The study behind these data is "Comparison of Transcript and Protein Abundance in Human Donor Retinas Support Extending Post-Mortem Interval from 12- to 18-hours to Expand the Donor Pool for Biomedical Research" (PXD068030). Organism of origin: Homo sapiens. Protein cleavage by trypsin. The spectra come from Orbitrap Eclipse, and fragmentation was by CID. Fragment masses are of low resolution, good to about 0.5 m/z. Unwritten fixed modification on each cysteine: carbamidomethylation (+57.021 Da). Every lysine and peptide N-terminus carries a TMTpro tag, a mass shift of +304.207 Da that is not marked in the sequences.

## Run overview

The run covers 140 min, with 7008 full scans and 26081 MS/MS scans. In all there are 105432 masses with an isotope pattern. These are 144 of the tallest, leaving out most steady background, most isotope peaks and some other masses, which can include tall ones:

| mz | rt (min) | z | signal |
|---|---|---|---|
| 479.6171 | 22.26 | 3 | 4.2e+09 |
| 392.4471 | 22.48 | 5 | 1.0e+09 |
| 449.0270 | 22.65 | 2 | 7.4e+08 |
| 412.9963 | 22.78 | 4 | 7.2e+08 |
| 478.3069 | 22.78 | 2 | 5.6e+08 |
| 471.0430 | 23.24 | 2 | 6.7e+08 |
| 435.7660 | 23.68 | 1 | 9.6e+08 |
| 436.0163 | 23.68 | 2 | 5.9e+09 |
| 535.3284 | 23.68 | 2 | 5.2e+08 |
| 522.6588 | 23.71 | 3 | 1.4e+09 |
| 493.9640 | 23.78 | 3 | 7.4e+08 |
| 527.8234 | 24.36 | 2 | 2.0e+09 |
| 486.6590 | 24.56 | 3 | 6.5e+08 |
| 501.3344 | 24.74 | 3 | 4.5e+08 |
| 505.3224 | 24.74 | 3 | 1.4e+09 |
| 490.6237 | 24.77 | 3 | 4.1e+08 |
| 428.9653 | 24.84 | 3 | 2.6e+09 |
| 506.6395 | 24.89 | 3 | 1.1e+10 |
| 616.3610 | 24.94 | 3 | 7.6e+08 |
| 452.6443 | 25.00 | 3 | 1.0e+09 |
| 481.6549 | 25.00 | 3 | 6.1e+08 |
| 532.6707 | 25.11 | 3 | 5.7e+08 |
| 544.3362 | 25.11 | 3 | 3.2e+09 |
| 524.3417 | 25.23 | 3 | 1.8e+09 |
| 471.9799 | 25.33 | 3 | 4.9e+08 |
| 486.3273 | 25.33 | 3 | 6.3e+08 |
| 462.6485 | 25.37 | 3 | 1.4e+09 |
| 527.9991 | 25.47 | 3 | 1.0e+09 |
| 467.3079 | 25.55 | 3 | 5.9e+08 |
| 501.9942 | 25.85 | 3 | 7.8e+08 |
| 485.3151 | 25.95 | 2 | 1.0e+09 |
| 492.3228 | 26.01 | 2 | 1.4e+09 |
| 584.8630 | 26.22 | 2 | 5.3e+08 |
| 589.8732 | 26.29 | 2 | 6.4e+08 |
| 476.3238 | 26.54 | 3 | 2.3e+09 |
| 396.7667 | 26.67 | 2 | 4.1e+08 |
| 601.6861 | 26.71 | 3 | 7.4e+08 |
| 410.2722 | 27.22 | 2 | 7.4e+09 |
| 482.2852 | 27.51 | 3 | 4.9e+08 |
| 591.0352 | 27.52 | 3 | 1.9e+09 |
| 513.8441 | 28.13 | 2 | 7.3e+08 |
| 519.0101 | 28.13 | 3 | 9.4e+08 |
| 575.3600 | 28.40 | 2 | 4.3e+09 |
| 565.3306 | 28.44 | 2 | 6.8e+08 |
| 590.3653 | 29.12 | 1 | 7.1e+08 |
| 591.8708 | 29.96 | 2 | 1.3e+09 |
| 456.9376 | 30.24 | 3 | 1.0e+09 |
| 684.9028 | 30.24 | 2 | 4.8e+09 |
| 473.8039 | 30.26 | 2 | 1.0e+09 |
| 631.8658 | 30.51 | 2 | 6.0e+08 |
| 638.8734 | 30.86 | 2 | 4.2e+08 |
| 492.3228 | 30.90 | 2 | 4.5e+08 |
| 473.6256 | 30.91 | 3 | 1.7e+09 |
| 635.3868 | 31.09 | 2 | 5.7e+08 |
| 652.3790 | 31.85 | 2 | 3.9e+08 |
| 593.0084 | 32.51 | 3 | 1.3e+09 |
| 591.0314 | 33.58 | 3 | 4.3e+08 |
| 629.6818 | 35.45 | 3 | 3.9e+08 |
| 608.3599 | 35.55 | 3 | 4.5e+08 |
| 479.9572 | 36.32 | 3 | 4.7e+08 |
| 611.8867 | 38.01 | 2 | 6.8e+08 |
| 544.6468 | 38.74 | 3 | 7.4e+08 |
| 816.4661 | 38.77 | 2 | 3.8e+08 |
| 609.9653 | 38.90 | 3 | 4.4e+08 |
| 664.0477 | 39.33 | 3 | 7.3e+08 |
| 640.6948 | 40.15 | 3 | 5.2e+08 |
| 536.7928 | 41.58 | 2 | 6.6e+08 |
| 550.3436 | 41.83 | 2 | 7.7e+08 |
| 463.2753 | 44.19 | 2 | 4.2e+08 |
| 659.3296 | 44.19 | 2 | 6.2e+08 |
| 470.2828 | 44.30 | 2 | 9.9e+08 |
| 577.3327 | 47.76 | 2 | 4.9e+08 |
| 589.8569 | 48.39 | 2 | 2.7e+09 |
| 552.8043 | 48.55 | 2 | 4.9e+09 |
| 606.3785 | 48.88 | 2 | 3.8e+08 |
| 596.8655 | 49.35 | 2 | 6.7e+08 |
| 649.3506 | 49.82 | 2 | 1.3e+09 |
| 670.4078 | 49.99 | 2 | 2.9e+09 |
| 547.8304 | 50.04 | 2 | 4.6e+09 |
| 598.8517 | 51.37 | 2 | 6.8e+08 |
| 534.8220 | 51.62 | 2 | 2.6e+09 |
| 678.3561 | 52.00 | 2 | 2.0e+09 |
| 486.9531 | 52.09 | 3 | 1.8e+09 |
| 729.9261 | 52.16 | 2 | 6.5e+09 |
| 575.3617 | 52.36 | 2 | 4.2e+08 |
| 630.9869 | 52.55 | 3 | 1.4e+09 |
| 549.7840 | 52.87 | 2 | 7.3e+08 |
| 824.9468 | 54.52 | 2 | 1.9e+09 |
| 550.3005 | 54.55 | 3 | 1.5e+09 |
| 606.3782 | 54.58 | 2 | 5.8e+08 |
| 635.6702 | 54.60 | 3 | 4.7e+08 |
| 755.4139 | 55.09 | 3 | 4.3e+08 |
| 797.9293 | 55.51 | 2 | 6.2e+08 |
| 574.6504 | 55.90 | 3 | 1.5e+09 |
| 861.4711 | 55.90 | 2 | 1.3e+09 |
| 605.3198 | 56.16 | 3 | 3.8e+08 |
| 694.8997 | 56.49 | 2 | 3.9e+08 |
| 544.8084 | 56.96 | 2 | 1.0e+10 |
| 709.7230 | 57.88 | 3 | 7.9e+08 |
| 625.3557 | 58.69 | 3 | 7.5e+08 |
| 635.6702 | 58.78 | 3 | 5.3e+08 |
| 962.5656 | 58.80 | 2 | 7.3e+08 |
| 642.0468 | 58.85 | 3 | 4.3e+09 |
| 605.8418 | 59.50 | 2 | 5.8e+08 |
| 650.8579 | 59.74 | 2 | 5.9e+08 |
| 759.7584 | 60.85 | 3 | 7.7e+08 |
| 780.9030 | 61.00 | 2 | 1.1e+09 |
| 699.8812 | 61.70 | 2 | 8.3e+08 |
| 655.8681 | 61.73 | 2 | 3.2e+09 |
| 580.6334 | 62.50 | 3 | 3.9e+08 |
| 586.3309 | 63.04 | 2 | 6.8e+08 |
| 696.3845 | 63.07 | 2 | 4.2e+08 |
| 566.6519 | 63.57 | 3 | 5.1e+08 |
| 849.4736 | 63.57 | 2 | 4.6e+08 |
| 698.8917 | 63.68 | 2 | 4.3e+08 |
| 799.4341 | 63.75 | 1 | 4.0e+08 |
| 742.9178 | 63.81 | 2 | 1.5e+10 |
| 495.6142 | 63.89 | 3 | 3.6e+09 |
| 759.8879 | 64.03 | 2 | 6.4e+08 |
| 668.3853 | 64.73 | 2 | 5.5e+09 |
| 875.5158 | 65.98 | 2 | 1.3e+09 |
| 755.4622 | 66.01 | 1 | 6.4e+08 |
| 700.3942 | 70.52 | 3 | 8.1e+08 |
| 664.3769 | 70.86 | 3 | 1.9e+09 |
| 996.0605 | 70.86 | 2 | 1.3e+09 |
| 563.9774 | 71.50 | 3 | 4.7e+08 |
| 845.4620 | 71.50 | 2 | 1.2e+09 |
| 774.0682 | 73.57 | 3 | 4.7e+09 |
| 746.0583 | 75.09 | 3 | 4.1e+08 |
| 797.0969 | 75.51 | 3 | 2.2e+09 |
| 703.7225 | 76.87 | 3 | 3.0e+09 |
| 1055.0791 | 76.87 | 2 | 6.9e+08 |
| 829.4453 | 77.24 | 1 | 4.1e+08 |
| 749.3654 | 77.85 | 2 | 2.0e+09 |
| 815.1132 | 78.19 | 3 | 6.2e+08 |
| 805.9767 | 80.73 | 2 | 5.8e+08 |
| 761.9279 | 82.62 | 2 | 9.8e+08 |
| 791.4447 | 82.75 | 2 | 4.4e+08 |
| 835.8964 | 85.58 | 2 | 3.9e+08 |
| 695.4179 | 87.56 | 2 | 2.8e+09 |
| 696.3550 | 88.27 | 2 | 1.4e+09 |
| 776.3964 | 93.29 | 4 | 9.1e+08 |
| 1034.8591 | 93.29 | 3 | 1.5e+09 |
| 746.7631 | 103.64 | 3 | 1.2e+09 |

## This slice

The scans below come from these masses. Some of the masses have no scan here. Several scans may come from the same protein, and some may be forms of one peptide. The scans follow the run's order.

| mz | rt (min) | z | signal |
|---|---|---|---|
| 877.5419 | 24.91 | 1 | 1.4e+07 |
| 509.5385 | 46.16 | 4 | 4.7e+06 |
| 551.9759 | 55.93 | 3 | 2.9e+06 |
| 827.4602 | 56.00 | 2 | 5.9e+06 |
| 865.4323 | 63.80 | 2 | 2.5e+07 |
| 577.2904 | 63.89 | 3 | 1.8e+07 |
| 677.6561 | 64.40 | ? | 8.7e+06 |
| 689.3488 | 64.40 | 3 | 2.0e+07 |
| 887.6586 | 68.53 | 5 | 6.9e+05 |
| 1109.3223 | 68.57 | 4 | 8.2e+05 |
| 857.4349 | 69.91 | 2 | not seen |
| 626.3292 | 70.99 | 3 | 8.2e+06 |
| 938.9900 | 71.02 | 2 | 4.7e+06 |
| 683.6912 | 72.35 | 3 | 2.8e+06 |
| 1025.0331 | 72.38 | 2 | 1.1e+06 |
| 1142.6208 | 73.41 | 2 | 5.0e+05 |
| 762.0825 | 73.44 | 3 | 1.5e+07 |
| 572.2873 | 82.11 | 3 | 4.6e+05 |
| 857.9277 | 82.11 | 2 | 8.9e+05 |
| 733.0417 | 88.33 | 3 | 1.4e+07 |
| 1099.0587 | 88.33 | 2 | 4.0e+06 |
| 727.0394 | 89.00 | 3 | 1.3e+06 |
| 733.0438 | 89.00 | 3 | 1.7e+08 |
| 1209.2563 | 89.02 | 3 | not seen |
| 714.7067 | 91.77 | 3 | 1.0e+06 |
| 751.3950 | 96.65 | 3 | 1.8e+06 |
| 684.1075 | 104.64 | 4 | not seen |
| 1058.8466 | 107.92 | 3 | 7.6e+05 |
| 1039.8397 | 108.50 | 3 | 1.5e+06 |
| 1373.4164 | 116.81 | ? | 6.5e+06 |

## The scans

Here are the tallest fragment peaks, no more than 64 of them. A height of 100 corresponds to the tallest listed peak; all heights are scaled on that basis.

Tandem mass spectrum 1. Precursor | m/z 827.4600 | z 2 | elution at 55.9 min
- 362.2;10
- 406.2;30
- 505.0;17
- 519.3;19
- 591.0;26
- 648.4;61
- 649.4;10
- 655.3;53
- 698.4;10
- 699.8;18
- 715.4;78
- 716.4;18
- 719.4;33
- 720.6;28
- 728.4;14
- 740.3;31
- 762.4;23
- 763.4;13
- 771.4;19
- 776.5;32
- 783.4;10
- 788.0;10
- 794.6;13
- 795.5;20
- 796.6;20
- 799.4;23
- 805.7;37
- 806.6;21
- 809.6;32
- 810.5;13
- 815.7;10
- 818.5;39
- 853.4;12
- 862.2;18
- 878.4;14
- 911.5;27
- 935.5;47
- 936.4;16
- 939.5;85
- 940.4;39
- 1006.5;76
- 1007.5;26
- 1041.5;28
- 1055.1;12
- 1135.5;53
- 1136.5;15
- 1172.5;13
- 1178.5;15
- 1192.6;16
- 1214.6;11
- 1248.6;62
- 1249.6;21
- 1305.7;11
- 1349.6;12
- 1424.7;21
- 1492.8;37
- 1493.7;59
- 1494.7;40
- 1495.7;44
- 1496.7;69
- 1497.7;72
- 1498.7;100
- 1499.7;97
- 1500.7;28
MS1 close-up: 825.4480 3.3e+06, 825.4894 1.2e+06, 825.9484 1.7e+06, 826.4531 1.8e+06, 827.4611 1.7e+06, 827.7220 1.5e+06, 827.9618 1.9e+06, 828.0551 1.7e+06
Peak assignments:
* 406.2 = b1
* 519.3 = b2
* 648.4 = b3
* 649.4 = b3 isotope
* 698.4 = y7-NH3
* 715.4 = y7
* 716.4 = y7 isotope
* 719.4 = b4
* 776.5 = b5
* 818.5 = prec-H2O^2
* 878.4 = y8
* 911.5 = a6
* 935.5 = y9
* 936.4 = y9 isotope
* 939.5 = b6
* 940.4 = b6 isotope
* 1006.5 = y10
* 1007.5 = y10 isotope
* 1135.5 = y11
* 1136.5 = y11 isotope
* 1192.6 = b9
* 1248.6 = y12
* 1249.6 = y12 isotope
* 1305.7 = b10
Sequence: TIEAGYPGVLSSR (confident, 99%)

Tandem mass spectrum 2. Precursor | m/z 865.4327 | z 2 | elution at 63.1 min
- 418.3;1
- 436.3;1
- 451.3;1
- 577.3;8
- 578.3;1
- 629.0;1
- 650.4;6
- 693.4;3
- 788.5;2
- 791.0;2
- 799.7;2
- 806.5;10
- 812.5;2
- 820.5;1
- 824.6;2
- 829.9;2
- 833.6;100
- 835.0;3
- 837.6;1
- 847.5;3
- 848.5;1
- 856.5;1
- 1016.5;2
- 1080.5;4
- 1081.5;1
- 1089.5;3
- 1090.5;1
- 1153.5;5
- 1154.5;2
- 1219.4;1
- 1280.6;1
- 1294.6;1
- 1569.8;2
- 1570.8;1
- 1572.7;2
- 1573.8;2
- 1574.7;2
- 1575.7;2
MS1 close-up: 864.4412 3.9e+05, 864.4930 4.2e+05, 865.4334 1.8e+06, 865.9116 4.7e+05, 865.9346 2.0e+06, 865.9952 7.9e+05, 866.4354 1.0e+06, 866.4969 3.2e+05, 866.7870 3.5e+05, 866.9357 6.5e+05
Peak assignments:
* 577.3 = y5
* 578.3 = y5 isotope
* 650.4 = b3
* 1080.5 = y9
* 1081.5 = y9 isotope
* 1153.5 = b7
* 1154.5 = b7 isotope
Sequence: MVDM[Oxidation]LQDSFPAR (fairly confident, 90%)

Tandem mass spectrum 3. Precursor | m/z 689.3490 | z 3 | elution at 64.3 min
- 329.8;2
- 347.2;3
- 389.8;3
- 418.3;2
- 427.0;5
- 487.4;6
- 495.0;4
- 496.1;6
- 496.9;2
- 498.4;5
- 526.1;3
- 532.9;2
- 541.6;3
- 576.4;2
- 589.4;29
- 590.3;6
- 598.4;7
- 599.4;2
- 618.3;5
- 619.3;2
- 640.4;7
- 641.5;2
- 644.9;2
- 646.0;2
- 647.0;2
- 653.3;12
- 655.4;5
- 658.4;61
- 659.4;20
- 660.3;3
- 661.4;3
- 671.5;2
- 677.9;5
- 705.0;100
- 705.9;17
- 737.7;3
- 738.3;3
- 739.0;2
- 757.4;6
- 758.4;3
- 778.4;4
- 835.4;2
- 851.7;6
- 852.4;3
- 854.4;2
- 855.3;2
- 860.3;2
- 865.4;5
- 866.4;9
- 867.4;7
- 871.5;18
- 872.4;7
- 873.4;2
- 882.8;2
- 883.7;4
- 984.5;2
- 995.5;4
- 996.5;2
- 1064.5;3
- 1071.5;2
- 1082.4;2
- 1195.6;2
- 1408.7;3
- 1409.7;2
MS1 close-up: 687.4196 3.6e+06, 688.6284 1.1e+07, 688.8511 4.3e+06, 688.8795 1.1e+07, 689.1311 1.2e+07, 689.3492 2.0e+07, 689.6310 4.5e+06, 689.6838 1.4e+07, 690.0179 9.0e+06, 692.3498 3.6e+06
Peak assignments:
* 347.2 = y3
* 589.4 = b8-H2O^2
* 598.4 = b8^2
* 618.3 = b3
* 619.3 = b3 isotope
* 640.4 = y6-H2O
* 641.5 = y6-H2O isotope
* 655.4 = b9^2
* 658.4 = y6
* 659.4 = y6 isotope
* 705.0 = b10^2
* 757.4 = y7
* 758.4 = y7 isotope
* 778.4 = b4
* 871.5 = y8
* 872.4 = y8 isotope
* 984.5 = y9
* 995.5 = b6
* 996.5 = b6 isotope
* 1064.5 = b7-H2O
* 1071.5 = y10
* 1082.4 = b7
* 1195.6 = b8
* 1408.7 = b10
* 1409.7 = b10 isotope
Sequence: EALCGCSINVPTLDGR (confident, 99%)

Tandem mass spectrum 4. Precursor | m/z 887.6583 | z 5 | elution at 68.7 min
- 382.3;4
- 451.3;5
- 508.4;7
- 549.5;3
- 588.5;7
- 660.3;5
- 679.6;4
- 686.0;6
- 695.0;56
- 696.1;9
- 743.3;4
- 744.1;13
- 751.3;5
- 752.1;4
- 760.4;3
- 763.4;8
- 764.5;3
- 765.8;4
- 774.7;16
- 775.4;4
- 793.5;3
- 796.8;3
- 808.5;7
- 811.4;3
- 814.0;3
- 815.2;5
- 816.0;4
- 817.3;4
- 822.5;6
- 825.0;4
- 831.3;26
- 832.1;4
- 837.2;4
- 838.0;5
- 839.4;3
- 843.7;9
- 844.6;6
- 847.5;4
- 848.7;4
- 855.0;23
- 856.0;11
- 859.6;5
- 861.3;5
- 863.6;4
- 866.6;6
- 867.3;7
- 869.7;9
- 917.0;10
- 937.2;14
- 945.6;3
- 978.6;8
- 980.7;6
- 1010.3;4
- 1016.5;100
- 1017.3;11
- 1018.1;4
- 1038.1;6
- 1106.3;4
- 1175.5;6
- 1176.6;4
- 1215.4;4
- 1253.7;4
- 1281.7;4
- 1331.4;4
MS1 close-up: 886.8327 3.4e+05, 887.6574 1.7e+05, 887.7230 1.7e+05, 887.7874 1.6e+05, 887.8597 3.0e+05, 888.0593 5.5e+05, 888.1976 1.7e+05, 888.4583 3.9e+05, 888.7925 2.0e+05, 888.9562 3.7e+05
Peak assignments:
* 451.3 = y1
* 508.4 = y2
* 695.0 = y11^2
* 744.1 = b7^2
* 763.4 = y5
* 764.5 = y5 isotope
* 793.5 = b4-H2O
* 811.4 = b4
* 859.6 = y6-H2O
* 937.2 = b11^2 or y16^2
* 978.6 = y7
* 1016.5 = b23^3
* 1331.4 = b19^2
Sequence: YTLENKEEGSLSDTEADAVSGQLPDPTTNPSAGK (confident, 99%)

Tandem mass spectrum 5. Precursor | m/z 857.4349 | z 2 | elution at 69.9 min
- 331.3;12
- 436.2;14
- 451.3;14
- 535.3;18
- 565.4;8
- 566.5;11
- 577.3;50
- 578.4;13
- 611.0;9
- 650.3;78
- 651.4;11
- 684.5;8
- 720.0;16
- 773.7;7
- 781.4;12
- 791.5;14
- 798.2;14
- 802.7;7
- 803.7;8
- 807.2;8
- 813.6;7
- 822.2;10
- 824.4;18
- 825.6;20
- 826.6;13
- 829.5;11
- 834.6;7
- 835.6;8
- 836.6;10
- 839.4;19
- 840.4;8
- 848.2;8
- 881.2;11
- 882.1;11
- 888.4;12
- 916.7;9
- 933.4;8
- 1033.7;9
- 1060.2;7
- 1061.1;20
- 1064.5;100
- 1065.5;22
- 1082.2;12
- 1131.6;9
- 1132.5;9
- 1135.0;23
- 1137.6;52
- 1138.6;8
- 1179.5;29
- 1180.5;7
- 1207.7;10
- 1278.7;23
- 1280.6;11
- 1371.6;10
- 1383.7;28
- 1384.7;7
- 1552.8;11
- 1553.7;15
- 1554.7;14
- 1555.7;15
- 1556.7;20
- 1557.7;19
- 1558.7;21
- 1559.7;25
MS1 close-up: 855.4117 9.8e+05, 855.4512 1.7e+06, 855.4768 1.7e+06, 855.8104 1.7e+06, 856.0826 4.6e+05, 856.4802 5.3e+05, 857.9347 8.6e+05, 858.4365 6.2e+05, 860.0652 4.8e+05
Against scan 2, the neutral mass is about 16.00 Da lighter. Shared peaks include scan 2's b3 and y5. Moved by the same mass: scan 2's b7 to 1137.6, y9 to 1064.5.
Peak assignments:
* 436.2 = b1
* 535.3 = b2
* 577.3 = y5
* 578.4 = y5 isotope
* 650.3 = b3
* 651.4 = b3 isotope
* 781.4 = b4
* 933.4 = y8
* 1064.5 = y9
* 1065.5 = y9 isotope
* 1137.6 = b7
* 1138.6 = b7 isotope
* 1179.5 = y10
* 1180.5 = y10 isotope
* 1278.7 = y11
* 1371.6 = b9
Sequence: MVDMLQDSFPAR (confident, 99%)

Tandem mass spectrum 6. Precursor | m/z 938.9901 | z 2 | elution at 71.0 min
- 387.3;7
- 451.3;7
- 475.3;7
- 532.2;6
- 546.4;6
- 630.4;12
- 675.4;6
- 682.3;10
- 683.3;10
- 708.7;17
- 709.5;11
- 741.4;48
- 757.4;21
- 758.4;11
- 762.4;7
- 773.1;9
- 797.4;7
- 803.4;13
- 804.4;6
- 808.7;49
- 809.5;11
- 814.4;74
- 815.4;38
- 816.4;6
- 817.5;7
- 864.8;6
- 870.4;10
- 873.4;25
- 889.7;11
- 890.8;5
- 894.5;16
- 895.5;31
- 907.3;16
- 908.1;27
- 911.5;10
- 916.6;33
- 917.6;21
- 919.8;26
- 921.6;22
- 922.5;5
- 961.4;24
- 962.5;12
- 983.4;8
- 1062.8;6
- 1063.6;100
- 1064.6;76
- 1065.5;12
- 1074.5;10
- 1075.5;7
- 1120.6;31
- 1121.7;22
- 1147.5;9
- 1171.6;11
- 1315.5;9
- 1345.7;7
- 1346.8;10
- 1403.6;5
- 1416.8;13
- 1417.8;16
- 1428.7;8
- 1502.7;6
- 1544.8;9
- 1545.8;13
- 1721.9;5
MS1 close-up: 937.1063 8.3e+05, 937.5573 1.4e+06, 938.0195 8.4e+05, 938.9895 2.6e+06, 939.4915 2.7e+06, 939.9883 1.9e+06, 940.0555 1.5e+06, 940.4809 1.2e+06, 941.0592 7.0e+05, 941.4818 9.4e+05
Peak assignments:
* 475.3 = b2
* 532.2 = y5
* 546.4 = b3
* 675.4 = b4
* 757.4 = y7
* 758.4 = y7 isotope
* 797.4 = y8-NH3
* 803.4 = b5
* 804.4 = b5 isotope
* 814.4 = y8
* 815.4 = y8 isotope
* 916.6 = b6
* 917.6 = b6 isotope
* 961.4 = y9
* 962.5 = y9 isotope
* 1063.6 = b7
* 1064.6 = b7 isotope
* 1074.5 = y10
* 1075.5 = y10 isotope
* 1120.6 = b8
* 1121.7 = b8 isotope
* 1345.7 = b10
* 1416.8 = b11
* 1544.8 = b12
Sequence: AVAEQLFGPQAQAEN (confident, 99%)

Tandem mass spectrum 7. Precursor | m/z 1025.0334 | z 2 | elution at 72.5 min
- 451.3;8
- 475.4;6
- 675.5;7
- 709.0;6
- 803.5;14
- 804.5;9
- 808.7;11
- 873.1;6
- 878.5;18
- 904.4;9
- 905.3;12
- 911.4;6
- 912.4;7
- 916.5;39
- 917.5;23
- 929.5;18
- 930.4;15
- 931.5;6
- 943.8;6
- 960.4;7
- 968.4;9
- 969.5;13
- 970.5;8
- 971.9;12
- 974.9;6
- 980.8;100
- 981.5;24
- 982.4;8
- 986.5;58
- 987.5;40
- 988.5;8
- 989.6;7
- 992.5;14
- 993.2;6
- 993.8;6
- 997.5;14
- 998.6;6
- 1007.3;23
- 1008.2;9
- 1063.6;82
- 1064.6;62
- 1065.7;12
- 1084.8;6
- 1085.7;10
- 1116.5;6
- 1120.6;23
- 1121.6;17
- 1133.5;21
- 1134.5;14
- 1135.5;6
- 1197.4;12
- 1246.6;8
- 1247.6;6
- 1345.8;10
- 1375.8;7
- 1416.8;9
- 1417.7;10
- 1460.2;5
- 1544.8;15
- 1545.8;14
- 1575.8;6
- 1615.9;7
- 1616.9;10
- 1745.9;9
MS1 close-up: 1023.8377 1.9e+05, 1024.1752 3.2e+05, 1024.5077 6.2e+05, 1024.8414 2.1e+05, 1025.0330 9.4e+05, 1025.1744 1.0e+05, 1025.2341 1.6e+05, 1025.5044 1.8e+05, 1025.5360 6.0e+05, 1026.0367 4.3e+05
Compared with scan 6, the neutral mass is about 172.09 Da heavier. Recurring here: scan 6's b4, b5, b6, b7, b8, b10, b11 and b12. Shifted by that mass: that scan's y7 to 929.5 (y9 here), y8 to 986.5 (y10 here), y9 to 1133.5 (y11 here), y10 to 1246.6 (y12 here).
Peak assignments:
* 475.4 = b2
* 675.5 = b4
* 803.5 = b5
* 804.5 = b5 isotope
* 911.4 = y9-H2O
* 912.4 = y9-NH3
* 916.5 = b6
* 917.5 = b6 isotope
* 929.5 = y9
* 968.4 = y10-H2O
* 969.5 = y10-NH3
* 970.5 = y10-NH3 isotope
* 986.5 = y10
* 987.5 = y10 isotope
* 1063.6 = b7
* 1064.6 = b7 isotope
* 1116.5 = y11-NH3
* 1120.6 = b8
* 1121.6 = b8 isotope
* 1133.5 = y11
* 1134.5 = y11 isotope
* 1246.6 = y12
* 1247.6 = y12 isotope
* 1345.8 = b10
* 1416.8 = b11
* 1544.8 = b12
* 1545.8 = b12 isotope
* 1615.9 = b13
Sequence: AVAEQLFGPQAQAENTA (confident, 99%)

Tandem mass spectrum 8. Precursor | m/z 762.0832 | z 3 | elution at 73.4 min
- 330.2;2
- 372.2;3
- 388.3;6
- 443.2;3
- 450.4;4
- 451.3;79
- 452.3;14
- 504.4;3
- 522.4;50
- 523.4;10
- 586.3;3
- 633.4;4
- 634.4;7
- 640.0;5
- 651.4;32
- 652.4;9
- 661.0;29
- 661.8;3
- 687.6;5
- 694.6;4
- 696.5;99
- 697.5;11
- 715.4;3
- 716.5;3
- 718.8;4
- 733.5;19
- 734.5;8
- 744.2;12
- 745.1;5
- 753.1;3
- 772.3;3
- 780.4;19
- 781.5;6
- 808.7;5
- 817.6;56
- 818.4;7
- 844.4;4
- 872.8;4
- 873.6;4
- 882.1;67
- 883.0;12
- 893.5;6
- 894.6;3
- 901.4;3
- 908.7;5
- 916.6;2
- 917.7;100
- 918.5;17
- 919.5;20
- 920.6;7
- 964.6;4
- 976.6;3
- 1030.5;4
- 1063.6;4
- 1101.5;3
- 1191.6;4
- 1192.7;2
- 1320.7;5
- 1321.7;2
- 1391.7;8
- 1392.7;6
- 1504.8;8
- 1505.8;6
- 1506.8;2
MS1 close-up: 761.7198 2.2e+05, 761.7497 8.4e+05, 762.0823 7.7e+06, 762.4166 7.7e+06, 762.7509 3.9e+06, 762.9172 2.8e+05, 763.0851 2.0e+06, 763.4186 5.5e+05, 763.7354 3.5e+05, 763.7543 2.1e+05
Peak assignments:
* 451.3 = y1
* 452.3 = y1 isotope
* 504.4 = y2-H2O
* 522.4 = y2
* 523.4 = y2 isotope
* 633.4 = y3-H2O
* 651.4 = y3
* 652.4 = y3 isotope
* 661.0 = b9^2
* 696.5 = b10^2
* 715.4 = b4-H2O
* 733.5 = b4
* 734.5 = b4 isotope
* 744.2 = b11-H2O^2
* 753.1 = b11^2
* 780.4 = y4
* 781.5 = y4 isotope
* 817.6 = b12^2
* 882.1 = b13^2
* 893.5 = y5
* 894.6 = y5 isotope
* 917.7 = b14^2
* 919.5 = b5
* 920.6 = b5 isotope
* 964.6 = y6
* 976.6 = b6
* 1063.6 = b7
* 1191.6 = b8
* 1192.7 = b8 isotope
* 1320.7 = b9
* 1321.7 = b9 isotope
* 1391.7 = b10
* 1392.7 = b10 isotope
* 1504.8 = b11
* 1505.8 = b11 isotope
Sequence: SLEVWGSQEALEEAK (confident, 99%)

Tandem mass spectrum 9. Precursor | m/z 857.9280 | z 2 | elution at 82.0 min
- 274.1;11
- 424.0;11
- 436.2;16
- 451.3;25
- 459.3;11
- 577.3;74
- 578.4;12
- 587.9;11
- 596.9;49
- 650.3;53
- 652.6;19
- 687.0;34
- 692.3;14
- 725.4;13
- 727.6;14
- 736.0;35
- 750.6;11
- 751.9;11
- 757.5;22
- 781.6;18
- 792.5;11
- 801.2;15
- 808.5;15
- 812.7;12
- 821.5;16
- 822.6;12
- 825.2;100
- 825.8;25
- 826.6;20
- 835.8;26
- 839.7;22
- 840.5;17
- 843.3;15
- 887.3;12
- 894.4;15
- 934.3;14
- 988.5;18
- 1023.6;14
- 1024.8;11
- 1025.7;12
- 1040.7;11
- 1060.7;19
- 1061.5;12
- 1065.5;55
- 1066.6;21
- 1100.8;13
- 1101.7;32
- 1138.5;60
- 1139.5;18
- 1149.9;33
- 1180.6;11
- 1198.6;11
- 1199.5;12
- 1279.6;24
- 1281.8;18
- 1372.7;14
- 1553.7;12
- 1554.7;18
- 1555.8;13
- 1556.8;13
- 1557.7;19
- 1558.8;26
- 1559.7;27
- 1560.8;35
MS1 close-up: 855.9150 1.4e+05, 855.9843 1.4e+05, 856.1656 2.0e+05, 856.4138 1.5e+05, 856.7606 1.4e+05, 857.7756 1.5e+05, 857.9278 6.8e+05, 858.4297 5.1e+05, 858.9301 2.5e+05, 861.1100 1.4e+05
Against scan 5, the neutral mass is about 0.99 Da heavier. The peaks in common include scan 5's b1, b3 and y5.
Peak assignments:
* 436.2 = b1
* 577.3 = y5
* 578.4 = y5 isotope
* 650.3 = b3
* 692.3 = y6
* 894.4 = b5
* 934.3 = y8
* 1023.6 = b6
* 1065.5 = y9
* 1066.6 = y9 isotope
* 1138.5 = b7
* 1139.5 = b7 isotope
* 1180.6 = y10
* 1279.6 = y11
* 1372.7 = b9
Sequence: MVDMLQ[Deamidated]DSFPAR (confident, 99%)

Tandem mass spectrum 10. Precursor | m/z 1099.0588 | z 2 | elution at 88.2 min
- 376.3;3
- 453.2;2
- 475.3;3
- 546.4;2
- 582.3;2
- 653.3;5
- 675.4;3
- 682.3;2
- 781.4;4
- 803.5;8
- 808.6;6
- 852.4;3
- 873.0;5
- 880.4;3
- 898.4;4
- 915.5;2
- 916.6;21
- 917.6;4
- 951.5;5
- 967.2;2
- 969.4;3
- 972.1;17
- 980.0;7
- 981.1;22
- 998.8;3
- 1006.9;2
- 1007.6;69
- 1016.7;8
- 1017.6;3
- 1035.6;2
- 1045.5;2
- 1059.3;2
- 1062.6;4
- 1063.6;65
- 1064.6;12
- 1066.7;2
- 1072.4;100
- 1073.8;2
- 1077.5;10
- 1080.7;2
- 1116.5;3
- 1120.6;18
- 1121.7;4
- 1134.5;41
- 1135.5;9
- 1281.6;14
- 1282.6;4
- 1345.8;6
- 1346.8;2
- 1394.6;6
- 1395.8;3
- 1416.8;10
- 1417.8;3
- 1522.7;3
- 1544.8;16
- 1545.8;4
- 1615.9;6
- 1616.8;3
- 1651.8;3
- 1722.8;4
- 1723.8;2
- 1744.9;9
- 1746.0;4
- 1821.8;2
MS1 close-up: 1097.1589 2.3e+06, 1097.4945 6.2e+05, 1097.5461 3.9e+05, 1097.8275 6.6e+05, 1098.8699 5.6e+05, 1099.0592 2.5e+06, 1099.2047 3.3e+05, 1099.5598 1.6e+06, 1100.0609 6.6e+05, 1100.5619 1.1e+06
Relative to scan 7, the neutral mass is about 148.05 Da heavier. Recurring here: scan 7's b5, b6, b7, b8, b10, b11, b12 and b13. Moved by the same mass: that scan's y9 to 1077.5 (y10 here), y10 to 1134.5 (y11 here), y11 to 1281.6 (y12 here), y12 to 1394.6 (y13 here).
Peak assignments:
* 376.3 = b1
* 453.2 = y4
* 475.3 = b2
* 546.4 = b3
* 582.3 = y5
* 653.3 = y6
* 675.4 = b4
* 781.4 = y7
* 803.5 = b5
* 852.4 = y8
* 898.4 = b6-H2O
* 916.6 = b6
* 917.6 = b6 isotope
* 1035.6 = a7
* 1045.5 = b7-H2O
* 1063.6 = b7
* 1064.6 = b7 isotope
* 1077.5 = y10
* 1116.5 = y11-H2O
* 1120.6 = b8
* 1121.7 = b8 isotope
* 1134.5 = y11
* 1135.5 = y11 isotope
* 1281.6 = y12
* 1282.6 = y12 isotope
* 1345.8 = b10
* 1346.8 = b10 isotope
* 1394.6 = y13
* 1395.8 = y13 isotope
* 1416.8 = b11
* 1417.8 = b11 isotope
* 1522.7 = y14
* 1544.8 = b12
* 1545.8 = b12 isotope
* 1615.9 = b13
* 1616.8 = b13 isotope
* 1651.8 = y15
* 1722.8 = y16
* 1723.8 = y16 isotope
* 1744.9 = b14
* 1746.0 = b14 isotope
* 1821.8 = y17
Sequence: AVAEQLFGPQAQAEN[Deamidated]TAF (fairly confident, 95%)

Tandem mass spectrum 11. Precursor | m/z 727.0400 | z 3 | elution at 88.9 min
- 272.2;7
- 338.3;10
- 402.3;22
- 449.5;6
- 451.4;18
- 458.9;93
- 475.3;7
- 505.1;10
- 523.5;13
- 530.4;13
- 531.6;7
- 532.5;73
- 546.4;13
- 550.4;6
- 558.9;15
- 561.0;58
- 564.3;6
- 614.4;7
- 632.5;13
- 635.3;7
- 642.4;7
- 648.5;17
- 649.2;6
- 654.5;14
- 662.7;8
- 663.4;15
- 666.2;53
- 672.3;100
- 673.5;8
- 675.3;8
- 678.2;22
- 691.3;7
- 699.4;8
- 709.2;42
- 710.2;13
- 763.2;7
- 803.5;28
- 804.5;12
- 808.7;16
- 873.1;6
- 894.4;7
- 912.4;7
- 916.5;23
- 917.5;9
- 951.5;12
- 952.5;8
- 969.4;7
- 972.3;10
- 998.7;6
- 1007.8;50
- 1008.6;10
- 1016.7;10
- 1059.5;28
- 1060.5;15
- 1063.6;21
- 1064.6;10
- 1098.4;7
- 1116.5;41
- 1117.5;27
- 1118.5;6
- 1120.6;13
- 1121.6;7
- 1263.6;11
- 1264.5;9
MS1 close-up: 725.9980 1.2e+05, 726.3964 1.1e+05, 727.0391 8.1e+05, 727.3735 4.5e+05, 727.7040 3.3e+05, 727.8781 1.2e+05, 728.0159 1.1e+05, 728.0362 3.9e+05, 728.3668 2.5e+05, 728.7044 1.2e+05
Peak assignments:
* 338.3 = y3 or b4^2
* 402.3 = b5^2
* 458.9 = b6^2
* 475.3 = b2
* 532.5 = b7^2
* 546.4 = b3
* 561.0 = b8^2
* 564.3 = y5
* 635.3 = y6
* 675.3 = b4
* 709.2 = b11^2
* 763.2 = y7
* 803.5 = b5
* 804.5 = b5 isotope
* 808.7 = b13^2
* 873.1 = b14^2
* 912.4 = b15-H2O^2
* 916.5 = b6
* 917.5 = b6 isotope
* 972.3 = b16^2
* 998.7 = b17-H2O^2
* 1007.8 = b17^2
* 1059.5 = y10
* 1060.5 = y10 isotope
* 1063.6 = b7
* 1064.6 = b7 isotope
* 1098.4 = y11-H2O
* 1116.5 = y11
* 1117.5 = y11 isotope
* 1120.6 = b8
* 1121.6 = b8 isotope
* 1263.6 = y12
* 1264.5 = y12 isotope
Sequence: AVAEQLFGPQAQAEN[Ammonia-loss]TAF (tentative, 40%)

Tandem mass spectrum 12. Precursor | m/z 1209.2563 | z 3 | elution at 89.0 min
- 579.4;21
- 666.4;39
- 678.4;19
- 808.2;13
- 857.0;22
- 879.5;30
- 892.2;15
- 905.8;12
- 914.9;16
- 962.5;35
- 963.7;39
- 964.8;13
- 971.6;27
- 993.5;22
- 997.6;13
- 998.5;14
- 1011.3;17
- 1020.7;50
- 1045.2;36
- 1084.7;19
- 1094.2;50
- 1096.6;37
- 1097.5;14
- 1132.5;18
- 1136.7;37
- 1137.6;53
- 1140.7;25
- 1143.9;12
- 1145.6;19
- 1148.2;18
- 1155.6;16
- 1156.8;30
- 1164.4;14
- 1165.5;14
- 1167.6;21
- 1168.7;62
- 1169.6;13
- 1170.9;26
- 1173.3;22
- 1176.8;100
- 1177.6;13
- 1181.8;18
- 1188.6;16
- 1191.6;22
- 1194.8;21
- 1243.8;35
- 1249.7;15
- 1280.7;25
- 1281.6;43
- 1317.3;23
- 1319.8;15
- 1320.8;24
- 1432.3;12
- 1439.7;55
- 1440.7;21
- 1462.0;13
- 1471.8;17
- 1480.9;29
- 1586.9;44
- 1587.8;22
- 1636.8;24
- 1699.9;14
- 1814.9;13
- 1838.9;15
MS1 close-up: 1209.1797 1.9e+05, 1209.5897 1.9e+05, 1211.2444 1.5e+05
Peak assignments:
* 666.4 = y6
* 808.2 = b9-H3PO4^2
* 857.0 = b9^2
* 879.5 = y8-NH3
* 914.9 = b11-H3PO4^2
* 971.6 = b12-H3PO4^2
* 993.5 = y9
* 1020.7 = b12^2
* 1045.2 = b13-H3PO4^2
* 1094.2 = b13^2
* 1140.7 = y10
* 1176.8 = prec-H3PO4^3
* 1194.8 = b16-H3PO4^2
* 1243.8 = b16^2
* 1317.3 = b17^2
* 1439.7 = y13
* 1440.7 = y13 isotope
* 1471.8 = b20-H2O^2
* 1480.9 = b20^2
* 1586.9 = y14
* 1587.8 = y14 isotope
* 1699.9 = y15
* 1814.9 = y16
Sequence: KTSFDQDS[Phospho]DVDIFPSDFPTEPPSLPR (doubtful, 35%); KTS[Phospho]FDQDSDVDIFPSDFPTEPPSLPR (doubtful, 30%); KT[Phospho]SFDQDSDVDIFPSDFPTEPPSLPR (doubtful, 20%)

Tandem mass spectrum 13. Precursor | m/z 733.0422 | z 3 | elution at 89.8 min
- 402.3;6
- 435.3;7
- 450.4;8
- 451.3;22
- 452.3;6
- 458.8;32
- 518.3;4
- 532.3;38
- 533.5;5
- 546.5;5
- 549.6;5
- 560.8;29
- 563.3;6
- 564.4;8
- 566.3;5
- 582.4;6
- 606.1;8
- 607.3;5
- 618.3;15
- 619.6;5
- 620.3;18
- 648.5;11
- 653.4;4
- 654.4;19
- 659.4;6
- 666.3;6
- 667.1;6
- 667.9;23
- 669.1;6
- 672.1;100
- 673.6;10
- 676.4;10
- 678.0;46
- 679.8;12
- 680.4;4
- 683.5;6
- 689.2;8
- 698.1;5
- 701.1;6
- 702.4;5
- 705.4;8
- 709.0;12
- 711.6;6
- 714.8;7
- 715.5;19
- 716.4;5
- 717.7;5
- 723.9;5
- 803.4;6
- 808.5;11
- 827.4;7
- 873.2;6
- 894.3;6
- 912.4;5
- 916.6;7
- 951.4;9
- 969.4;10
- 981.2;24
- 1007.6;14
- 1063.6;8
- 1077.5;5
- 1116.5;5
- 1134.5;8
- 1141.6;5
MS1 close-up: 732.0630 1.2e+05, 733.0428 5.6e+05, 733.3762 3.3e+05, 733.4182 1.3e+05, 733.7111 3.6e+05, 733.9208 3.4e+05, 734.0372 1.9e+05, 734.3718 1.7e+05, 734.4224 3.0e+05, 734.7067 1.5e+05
The same neutral mass as scan 10, at another charge, but 2 min later. Recurring here: that scan's b3, b5, b6, b7, y6, y10 and y11.
Peak assignments:
* 458.8 = b6^2
* 518.3 = a3
* 532.3 = b7^2
* 546.5 = b3
* 653.4 = y6
* 673.6 = b10^2
* 709.0 = b11^2
* 803.4 = b5
* 808.5 = b13^2
* 916.6 = b6
* 981.2 = b16^2
* 1007.6 = b17-H2O^2
* 1063.6 = b7
* 1077.5 = y10
* 1134.5 = y11
Sequence: AVAEQLFGPQAQAEN[Deamidated]TAF (leaning, 70%); AVAEQLFGPQAQ[Deamidated]AENTAF (doubtful, 5%)

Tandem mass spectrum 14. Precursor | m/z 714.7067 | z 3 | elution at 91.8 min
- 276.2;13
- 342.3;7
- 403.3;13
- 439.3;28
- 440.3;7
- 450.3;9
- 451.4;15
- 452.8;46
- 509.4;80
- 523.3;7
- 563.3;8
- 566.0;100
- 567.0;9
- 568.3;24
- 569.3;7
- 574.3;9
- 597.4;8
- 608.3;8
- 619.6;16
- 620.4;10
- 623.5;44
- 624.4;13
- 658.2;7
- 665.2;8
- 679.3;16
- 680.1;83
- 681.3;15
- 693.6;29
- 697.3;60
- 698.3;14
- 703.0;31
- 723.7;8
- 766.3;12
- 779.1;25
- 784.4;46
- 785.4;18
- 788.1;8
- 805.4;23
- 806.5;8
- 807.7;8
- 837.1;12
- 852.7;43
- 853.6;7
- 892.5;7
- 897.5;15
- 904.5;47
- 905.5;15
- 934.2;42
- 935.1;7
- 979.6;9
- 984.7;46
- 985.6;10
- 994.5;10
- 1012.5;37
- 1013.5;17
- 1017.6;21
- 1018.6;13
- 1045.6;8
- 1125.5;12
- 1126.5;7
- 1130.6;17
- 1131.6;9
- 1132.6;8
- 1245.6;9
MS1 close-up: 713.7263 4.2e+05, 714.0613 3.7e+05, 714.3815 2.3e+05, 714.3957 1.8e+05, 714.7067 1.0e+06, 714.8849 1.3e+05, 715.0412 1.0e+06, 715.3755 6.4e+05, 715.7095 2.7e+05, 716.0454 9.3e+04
Peak assignments:
* 276.2 = y2
* 439.3 = y3
* 452.8 = b5^2
* 509.4 = b6^2
* 563.3 = y9^2
* 566.0 = b7^2
* 568.3 = y4
* 569.3 = y4 isotope
* 623.5 = b8^2
* 680.1 = b9^2
* 697.3 = y5
* 698.3 = y5 isotope
* 723.7 = b10^2
* 766.3 = y6-H2O
* 779.1 = b11-H2O^2
* 784.4 = y6
* 785.4 = y6 isotope
* 788.1 = b11^2
* 805.4 = b4
* 806.5 = b4 isotope
* 852.7 = b12^2
* 897.5 = y7
* 904.5 = b5
* 905.5 = b5 isotope
* 934.2 = b13^2
* 984.7 = b14^2
* 994.5 = y8-H2O
* 1012.5 = y8
* 1013.5 = y8 isotope
* 1017.6 = b6
* 1018.6 = b6 isotope
* 1125.5 = y9
* 1126.5 = y9 isotope
* 1130.6 = b7
* 1131.6 = b7 isotope
* 1245.6 = b8
Sequence: EQGWVLIDLSEEYTR (confident, 99%)

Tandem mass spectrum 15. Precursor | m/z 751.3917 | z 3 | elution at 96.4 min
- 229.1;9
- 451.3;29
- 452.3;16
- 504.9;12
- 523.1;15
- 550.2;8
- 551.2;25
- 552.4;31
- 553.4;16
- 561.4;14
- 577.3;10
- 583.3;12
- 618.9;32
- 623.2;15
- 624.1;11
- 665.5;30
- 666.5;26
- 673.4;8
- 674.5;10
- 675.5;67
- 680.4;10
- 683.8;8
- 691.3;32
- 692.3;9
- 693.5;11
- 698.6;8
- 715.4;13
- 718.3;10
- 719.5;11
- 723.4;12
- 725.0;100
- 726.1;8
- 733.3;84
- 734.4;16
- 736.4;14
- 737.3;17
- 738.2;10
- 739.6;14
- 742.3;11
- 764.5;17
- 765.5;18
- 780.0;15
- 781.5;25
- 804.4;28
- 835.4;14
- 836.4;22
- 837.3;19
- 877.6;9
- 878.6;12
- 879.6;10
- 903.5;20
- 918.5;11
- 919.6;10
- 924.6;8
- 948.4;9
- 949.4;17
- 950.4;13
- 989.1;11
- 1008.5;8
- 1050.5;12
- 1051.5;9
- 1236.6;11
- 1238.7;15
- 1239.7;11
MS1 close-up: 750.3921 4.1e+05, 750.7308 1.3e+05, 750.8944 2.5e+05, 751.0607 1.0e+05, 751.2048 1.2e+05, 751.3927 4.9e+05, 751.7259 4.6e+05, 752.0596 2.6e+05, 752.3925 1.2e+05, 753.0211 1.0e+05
Peak assignments:
* 577.3 = y5
* 618.9 = b8^2
* 623.2 = y11^2
* 673.4 = y6-H2O
* 675.5 = b9^2
* 691.3 = y6
* 692.3 = y6 isotope
* 719.5 = b4
* 725.0 = b10^2
* 781.5 = b11^2
* 804.4 = y7
* 903.5 = y8
* 924.6 = b14^2
* 989.1 = b15^2
* 1008.5 = b6
* 1236.6 = b8
Sequence: FGPICEIDIVLNDGETR (fairly confident, 90%)

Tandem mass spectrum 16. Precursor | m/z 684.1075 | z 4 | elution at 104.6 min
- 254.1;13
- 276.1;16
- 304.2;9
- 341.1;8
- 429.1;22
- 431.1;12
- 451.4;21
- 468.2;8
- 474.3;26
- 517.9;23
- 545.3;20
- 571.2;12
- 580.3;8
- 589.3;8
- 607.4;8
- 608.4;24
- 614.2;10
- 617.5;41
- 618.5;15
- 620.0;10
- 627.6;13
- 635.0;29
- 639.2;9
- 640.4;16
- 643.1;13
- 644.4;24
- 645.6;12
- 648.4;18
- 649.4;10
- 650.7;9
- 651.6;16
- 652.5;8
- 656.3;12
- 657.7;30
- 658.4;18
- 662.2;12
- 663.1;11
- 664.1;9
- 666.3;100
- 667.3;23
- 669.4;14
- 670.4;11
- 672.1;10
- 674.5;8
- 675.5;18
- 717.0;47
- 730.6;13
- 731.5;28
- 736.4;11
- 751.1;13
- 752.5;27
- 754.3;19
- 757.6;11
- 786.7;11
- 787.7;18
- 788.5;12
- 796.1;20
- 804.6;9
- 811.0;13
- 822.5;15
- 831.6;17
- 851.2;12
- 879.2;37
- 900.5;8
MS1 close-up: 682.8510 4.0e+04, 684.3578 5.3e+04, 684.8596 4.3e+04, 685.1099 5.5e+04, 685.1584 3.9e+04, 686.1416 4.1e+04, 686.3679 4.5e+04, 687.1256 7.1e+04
Peak assignments:
* 304.2 = y2
* 468.2 = b5^2
* 474.3 = y4
* 545.3 = y5
* 617.5 = b8^2
* 644.4 = y6
* 651.6 = y13^2
* 675.5 = b3
* 717.0 = b10^2
* 751.1 = y15^2
* 752.5 = b11^2
* 786.7 = y16^2
* 796.1 = b12^2
Sequence: ELQEMVQAQAASGEELAVAVAER (fairly confident, 90%)

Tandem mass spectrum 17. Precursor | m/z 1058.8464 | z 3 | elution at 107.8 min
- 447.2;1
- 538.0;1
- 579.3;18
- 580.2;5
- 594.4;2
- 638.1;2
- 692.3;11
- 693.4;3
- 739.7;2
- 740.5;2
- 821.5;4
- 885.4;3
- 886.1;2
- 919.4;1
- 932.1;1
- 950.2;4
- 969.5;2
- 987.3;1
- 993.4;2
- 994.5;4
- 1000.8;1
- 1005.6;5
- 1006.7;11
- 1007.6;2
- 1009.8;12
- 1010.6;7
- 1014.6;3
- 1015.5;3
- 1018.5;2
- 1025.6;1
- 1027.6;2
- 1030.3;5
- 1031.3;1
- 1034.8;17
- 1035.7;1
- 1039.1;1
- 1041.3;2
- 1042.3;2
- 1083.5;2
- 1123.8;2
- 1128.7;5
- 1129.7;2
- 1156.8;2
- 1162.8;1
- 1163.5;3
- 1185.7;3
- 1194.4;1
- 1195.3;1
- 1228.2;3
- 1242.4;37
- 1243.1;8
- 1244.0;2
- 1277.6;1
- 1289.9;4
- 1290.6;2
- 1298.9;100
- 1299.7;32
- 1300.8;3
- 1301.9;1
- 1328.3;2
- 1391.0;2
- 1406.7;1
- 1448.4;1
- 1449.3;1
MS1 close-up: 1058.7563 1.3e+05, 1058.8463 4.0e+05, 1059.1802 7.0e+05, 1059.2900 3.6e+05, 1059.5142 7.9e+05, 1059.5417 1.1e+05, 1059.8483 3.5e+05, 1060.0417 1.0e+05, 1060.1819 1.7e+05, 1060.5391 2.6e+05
Peak assignments:
* 579.3 = y6
* 580.2 = y6 isotope
* 692.3 = y7
* 693.4 = y7 isotope
* 821.5 = b12^2
* 885.4 = b13^2
* 950.2 = b14^2
* 1006.7 = b15^2
* 1128.7 = b17^2
* 1163.5 = y11
* 1242.4 = b19^2
* 1298.9 = b20^2
Sequence: VFVHGDDLSGFYQEIDENILPSDFGG (confident, 99%)

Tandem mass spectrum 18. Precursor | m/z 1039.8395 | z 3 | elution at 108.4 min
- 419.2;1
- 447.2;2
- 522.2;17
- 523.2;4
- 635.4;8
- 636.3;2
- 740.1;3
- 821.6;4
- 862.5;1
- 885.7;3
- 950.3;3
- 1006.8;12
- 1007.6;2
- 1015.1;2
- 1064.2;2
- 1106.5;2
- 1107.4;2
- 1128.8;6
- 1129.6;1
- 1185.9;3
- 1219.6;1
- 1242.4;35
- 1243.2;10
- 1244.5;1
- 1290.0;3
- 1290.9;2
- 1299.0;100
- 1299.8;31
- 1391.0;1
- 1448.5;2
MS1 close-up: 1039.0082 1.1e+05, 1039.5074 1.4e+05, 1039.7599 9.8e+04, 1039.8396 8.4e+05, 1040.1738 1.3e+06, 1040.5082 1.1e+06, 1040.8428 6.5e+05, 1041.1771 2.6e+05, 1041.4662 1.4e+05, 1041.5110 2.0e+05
Compared with scan 17, this peptide measures about 57.02 Da lighter. Shared peaks include scan 17's b12^2, b13^2, b14^2, b15^2, b19^2 and b20^2. Moved by the same mass: scan 17's y6 to 522.2 (y5 here), y7 to 635.4 (y6 here), y11 to 1106.5 (y10 here).
Peak assignments:
* 522.2 = y5
* 523.2 = y5 isotope
* 635.4 = y6
* 636.3 = y6 isotope
* 740.1 = b11^2
* 821.6 = b12^2
* 862.5 = y8
* 885.7 = b13^2
* 950.3 = b14^2
* 1006.8 = b15^2
* 1064.2 = b16^2
* 1106.5 = y10
* 1107.4 = y10 isotope
* 1185.9 = b18^2
* 1219.6 = y11
* 1242.4 = b19^2
* 1299.0 = b20^2
Sequence: VFVHGDDLSGFYQEIDENILPSDFG (confident, 99%)

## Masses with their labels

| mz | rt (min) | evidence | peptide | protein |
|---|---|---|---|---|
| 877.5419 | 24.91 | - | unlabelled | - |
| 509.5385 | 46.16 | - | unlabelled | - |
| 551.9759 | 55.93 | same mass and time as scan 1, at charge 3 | TIEAGYPGVLSSR | RLBP1 |
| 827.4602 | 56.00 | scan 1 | TIEAGYPGVLSSR | RLBP1 |
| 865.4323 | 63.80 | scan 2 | MVDM[Oxidation]LQDSFPAR | RLBP1 |
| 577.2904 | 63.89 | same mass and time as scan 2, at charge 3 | MVDM[Oxidation]LQDSFPAR | RLBP1 |
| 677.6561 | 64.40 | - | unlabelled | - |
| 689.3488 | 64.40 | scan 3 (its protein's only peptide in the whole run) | EALCGCSINVPTLDGR | DNAJB4 (rests on one peptide) |
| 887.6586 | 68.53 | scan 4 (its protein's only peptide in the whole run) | YTLENKEEGSLSDTEADAVSGQLPDPTTNPSAGK | LRRC47 (rests on one peptide) |
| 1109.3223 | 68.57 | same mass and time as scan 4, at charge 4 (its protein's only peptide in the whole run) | YTLENKEEGSLSDTEADAVSGQLPDPTTNPSAGK | LRRC47 (rests on one peptide) |
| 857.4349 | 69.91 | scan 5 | MVDMLQDSFPAR | RLBP1 |
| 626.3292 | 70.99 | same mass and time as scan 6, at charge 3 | AVAEQLFGPQAQAEN | RLBP1 |
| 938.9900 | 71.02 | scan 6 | AVAEQLFGPQAQAEN | RLBP1 |
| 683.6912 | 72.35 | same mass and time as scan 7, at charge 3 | AVAEQLFGPQAQAENTA | RLBP1 |
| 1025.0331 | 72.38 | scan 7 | AVAEQLFGPQAQAENTA | RLBP1 |
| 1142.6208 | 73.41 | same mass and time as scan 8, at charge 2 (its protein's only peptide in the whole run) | SLEVWGSQEALEEAK | XPA (rests on one peptide) |
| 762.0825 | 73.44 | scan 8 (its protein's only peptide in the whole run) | SLEVWGSQEALEEAK | XPA (rests on one peptide) |
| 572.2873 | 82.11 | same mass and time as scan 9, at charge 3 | MVDMLQ[Deamidated]DSFPAR | RLBP1 |
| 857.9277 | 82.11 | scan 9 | MVDMLQ[Deamidated]DSFPAR | RLBP1 |
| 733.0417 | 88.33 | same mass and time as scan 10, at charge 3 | AVAEQLFGPQAQAEN[Deamidated]TAF | RLBP1 |
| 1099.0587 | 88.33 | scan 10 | AVAEQLFGPQAQAEN[Deamidated]TAF | RLBP1 |
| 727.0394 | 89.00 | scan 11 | AVAEQLFGPQAQAEN[Ammonia-loss]TAF (only a guess) | RLBP1, if the peptide is right |
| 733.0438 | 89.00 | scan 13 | AVAEQLFGPQAQAEN[Deamidated]TAF (uncertain) | RLBP1, if the peptide is right |
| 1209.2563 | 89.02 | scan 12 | KTSFDQDS[Phospho]DVDIFPSDFPTEPPSLPR (site uncertain) | TOP2B |
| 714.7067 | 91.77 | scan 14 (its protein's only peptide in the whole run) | EQGWVLIDLSEEYTR | MTMR7 (rests on one peptide) |
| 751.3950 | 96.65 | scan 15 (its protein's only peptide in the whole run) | FGPICEIDIVLNDGETR | VPS26A (rests on one peptide) |
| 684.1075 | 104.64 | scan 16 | ELQEMVQAQAASGEELAVAVAER | RLBP1 |
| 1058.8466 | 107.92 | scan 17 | VFVHGDDLSGFYQEIDENILPSDFGG | RLBP1 |
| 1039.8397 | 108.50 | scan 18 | VFVHGDDLSGFYQEIDENILPSDFG | RLBP1 |
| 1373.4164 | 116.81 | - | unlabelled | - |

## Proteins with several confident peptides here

- Scans 1, 2, 5, 6, 7, 9, 10, 16, 17 and 18: 8 peptides of Retinaldehyde-binding protein 1 (RLBP1, P12271). These scans cover residues 65-87, 139-151, 223-234, 266-291 and 300-317 of its 317 residues. Scans 11 and 13 may belong here too.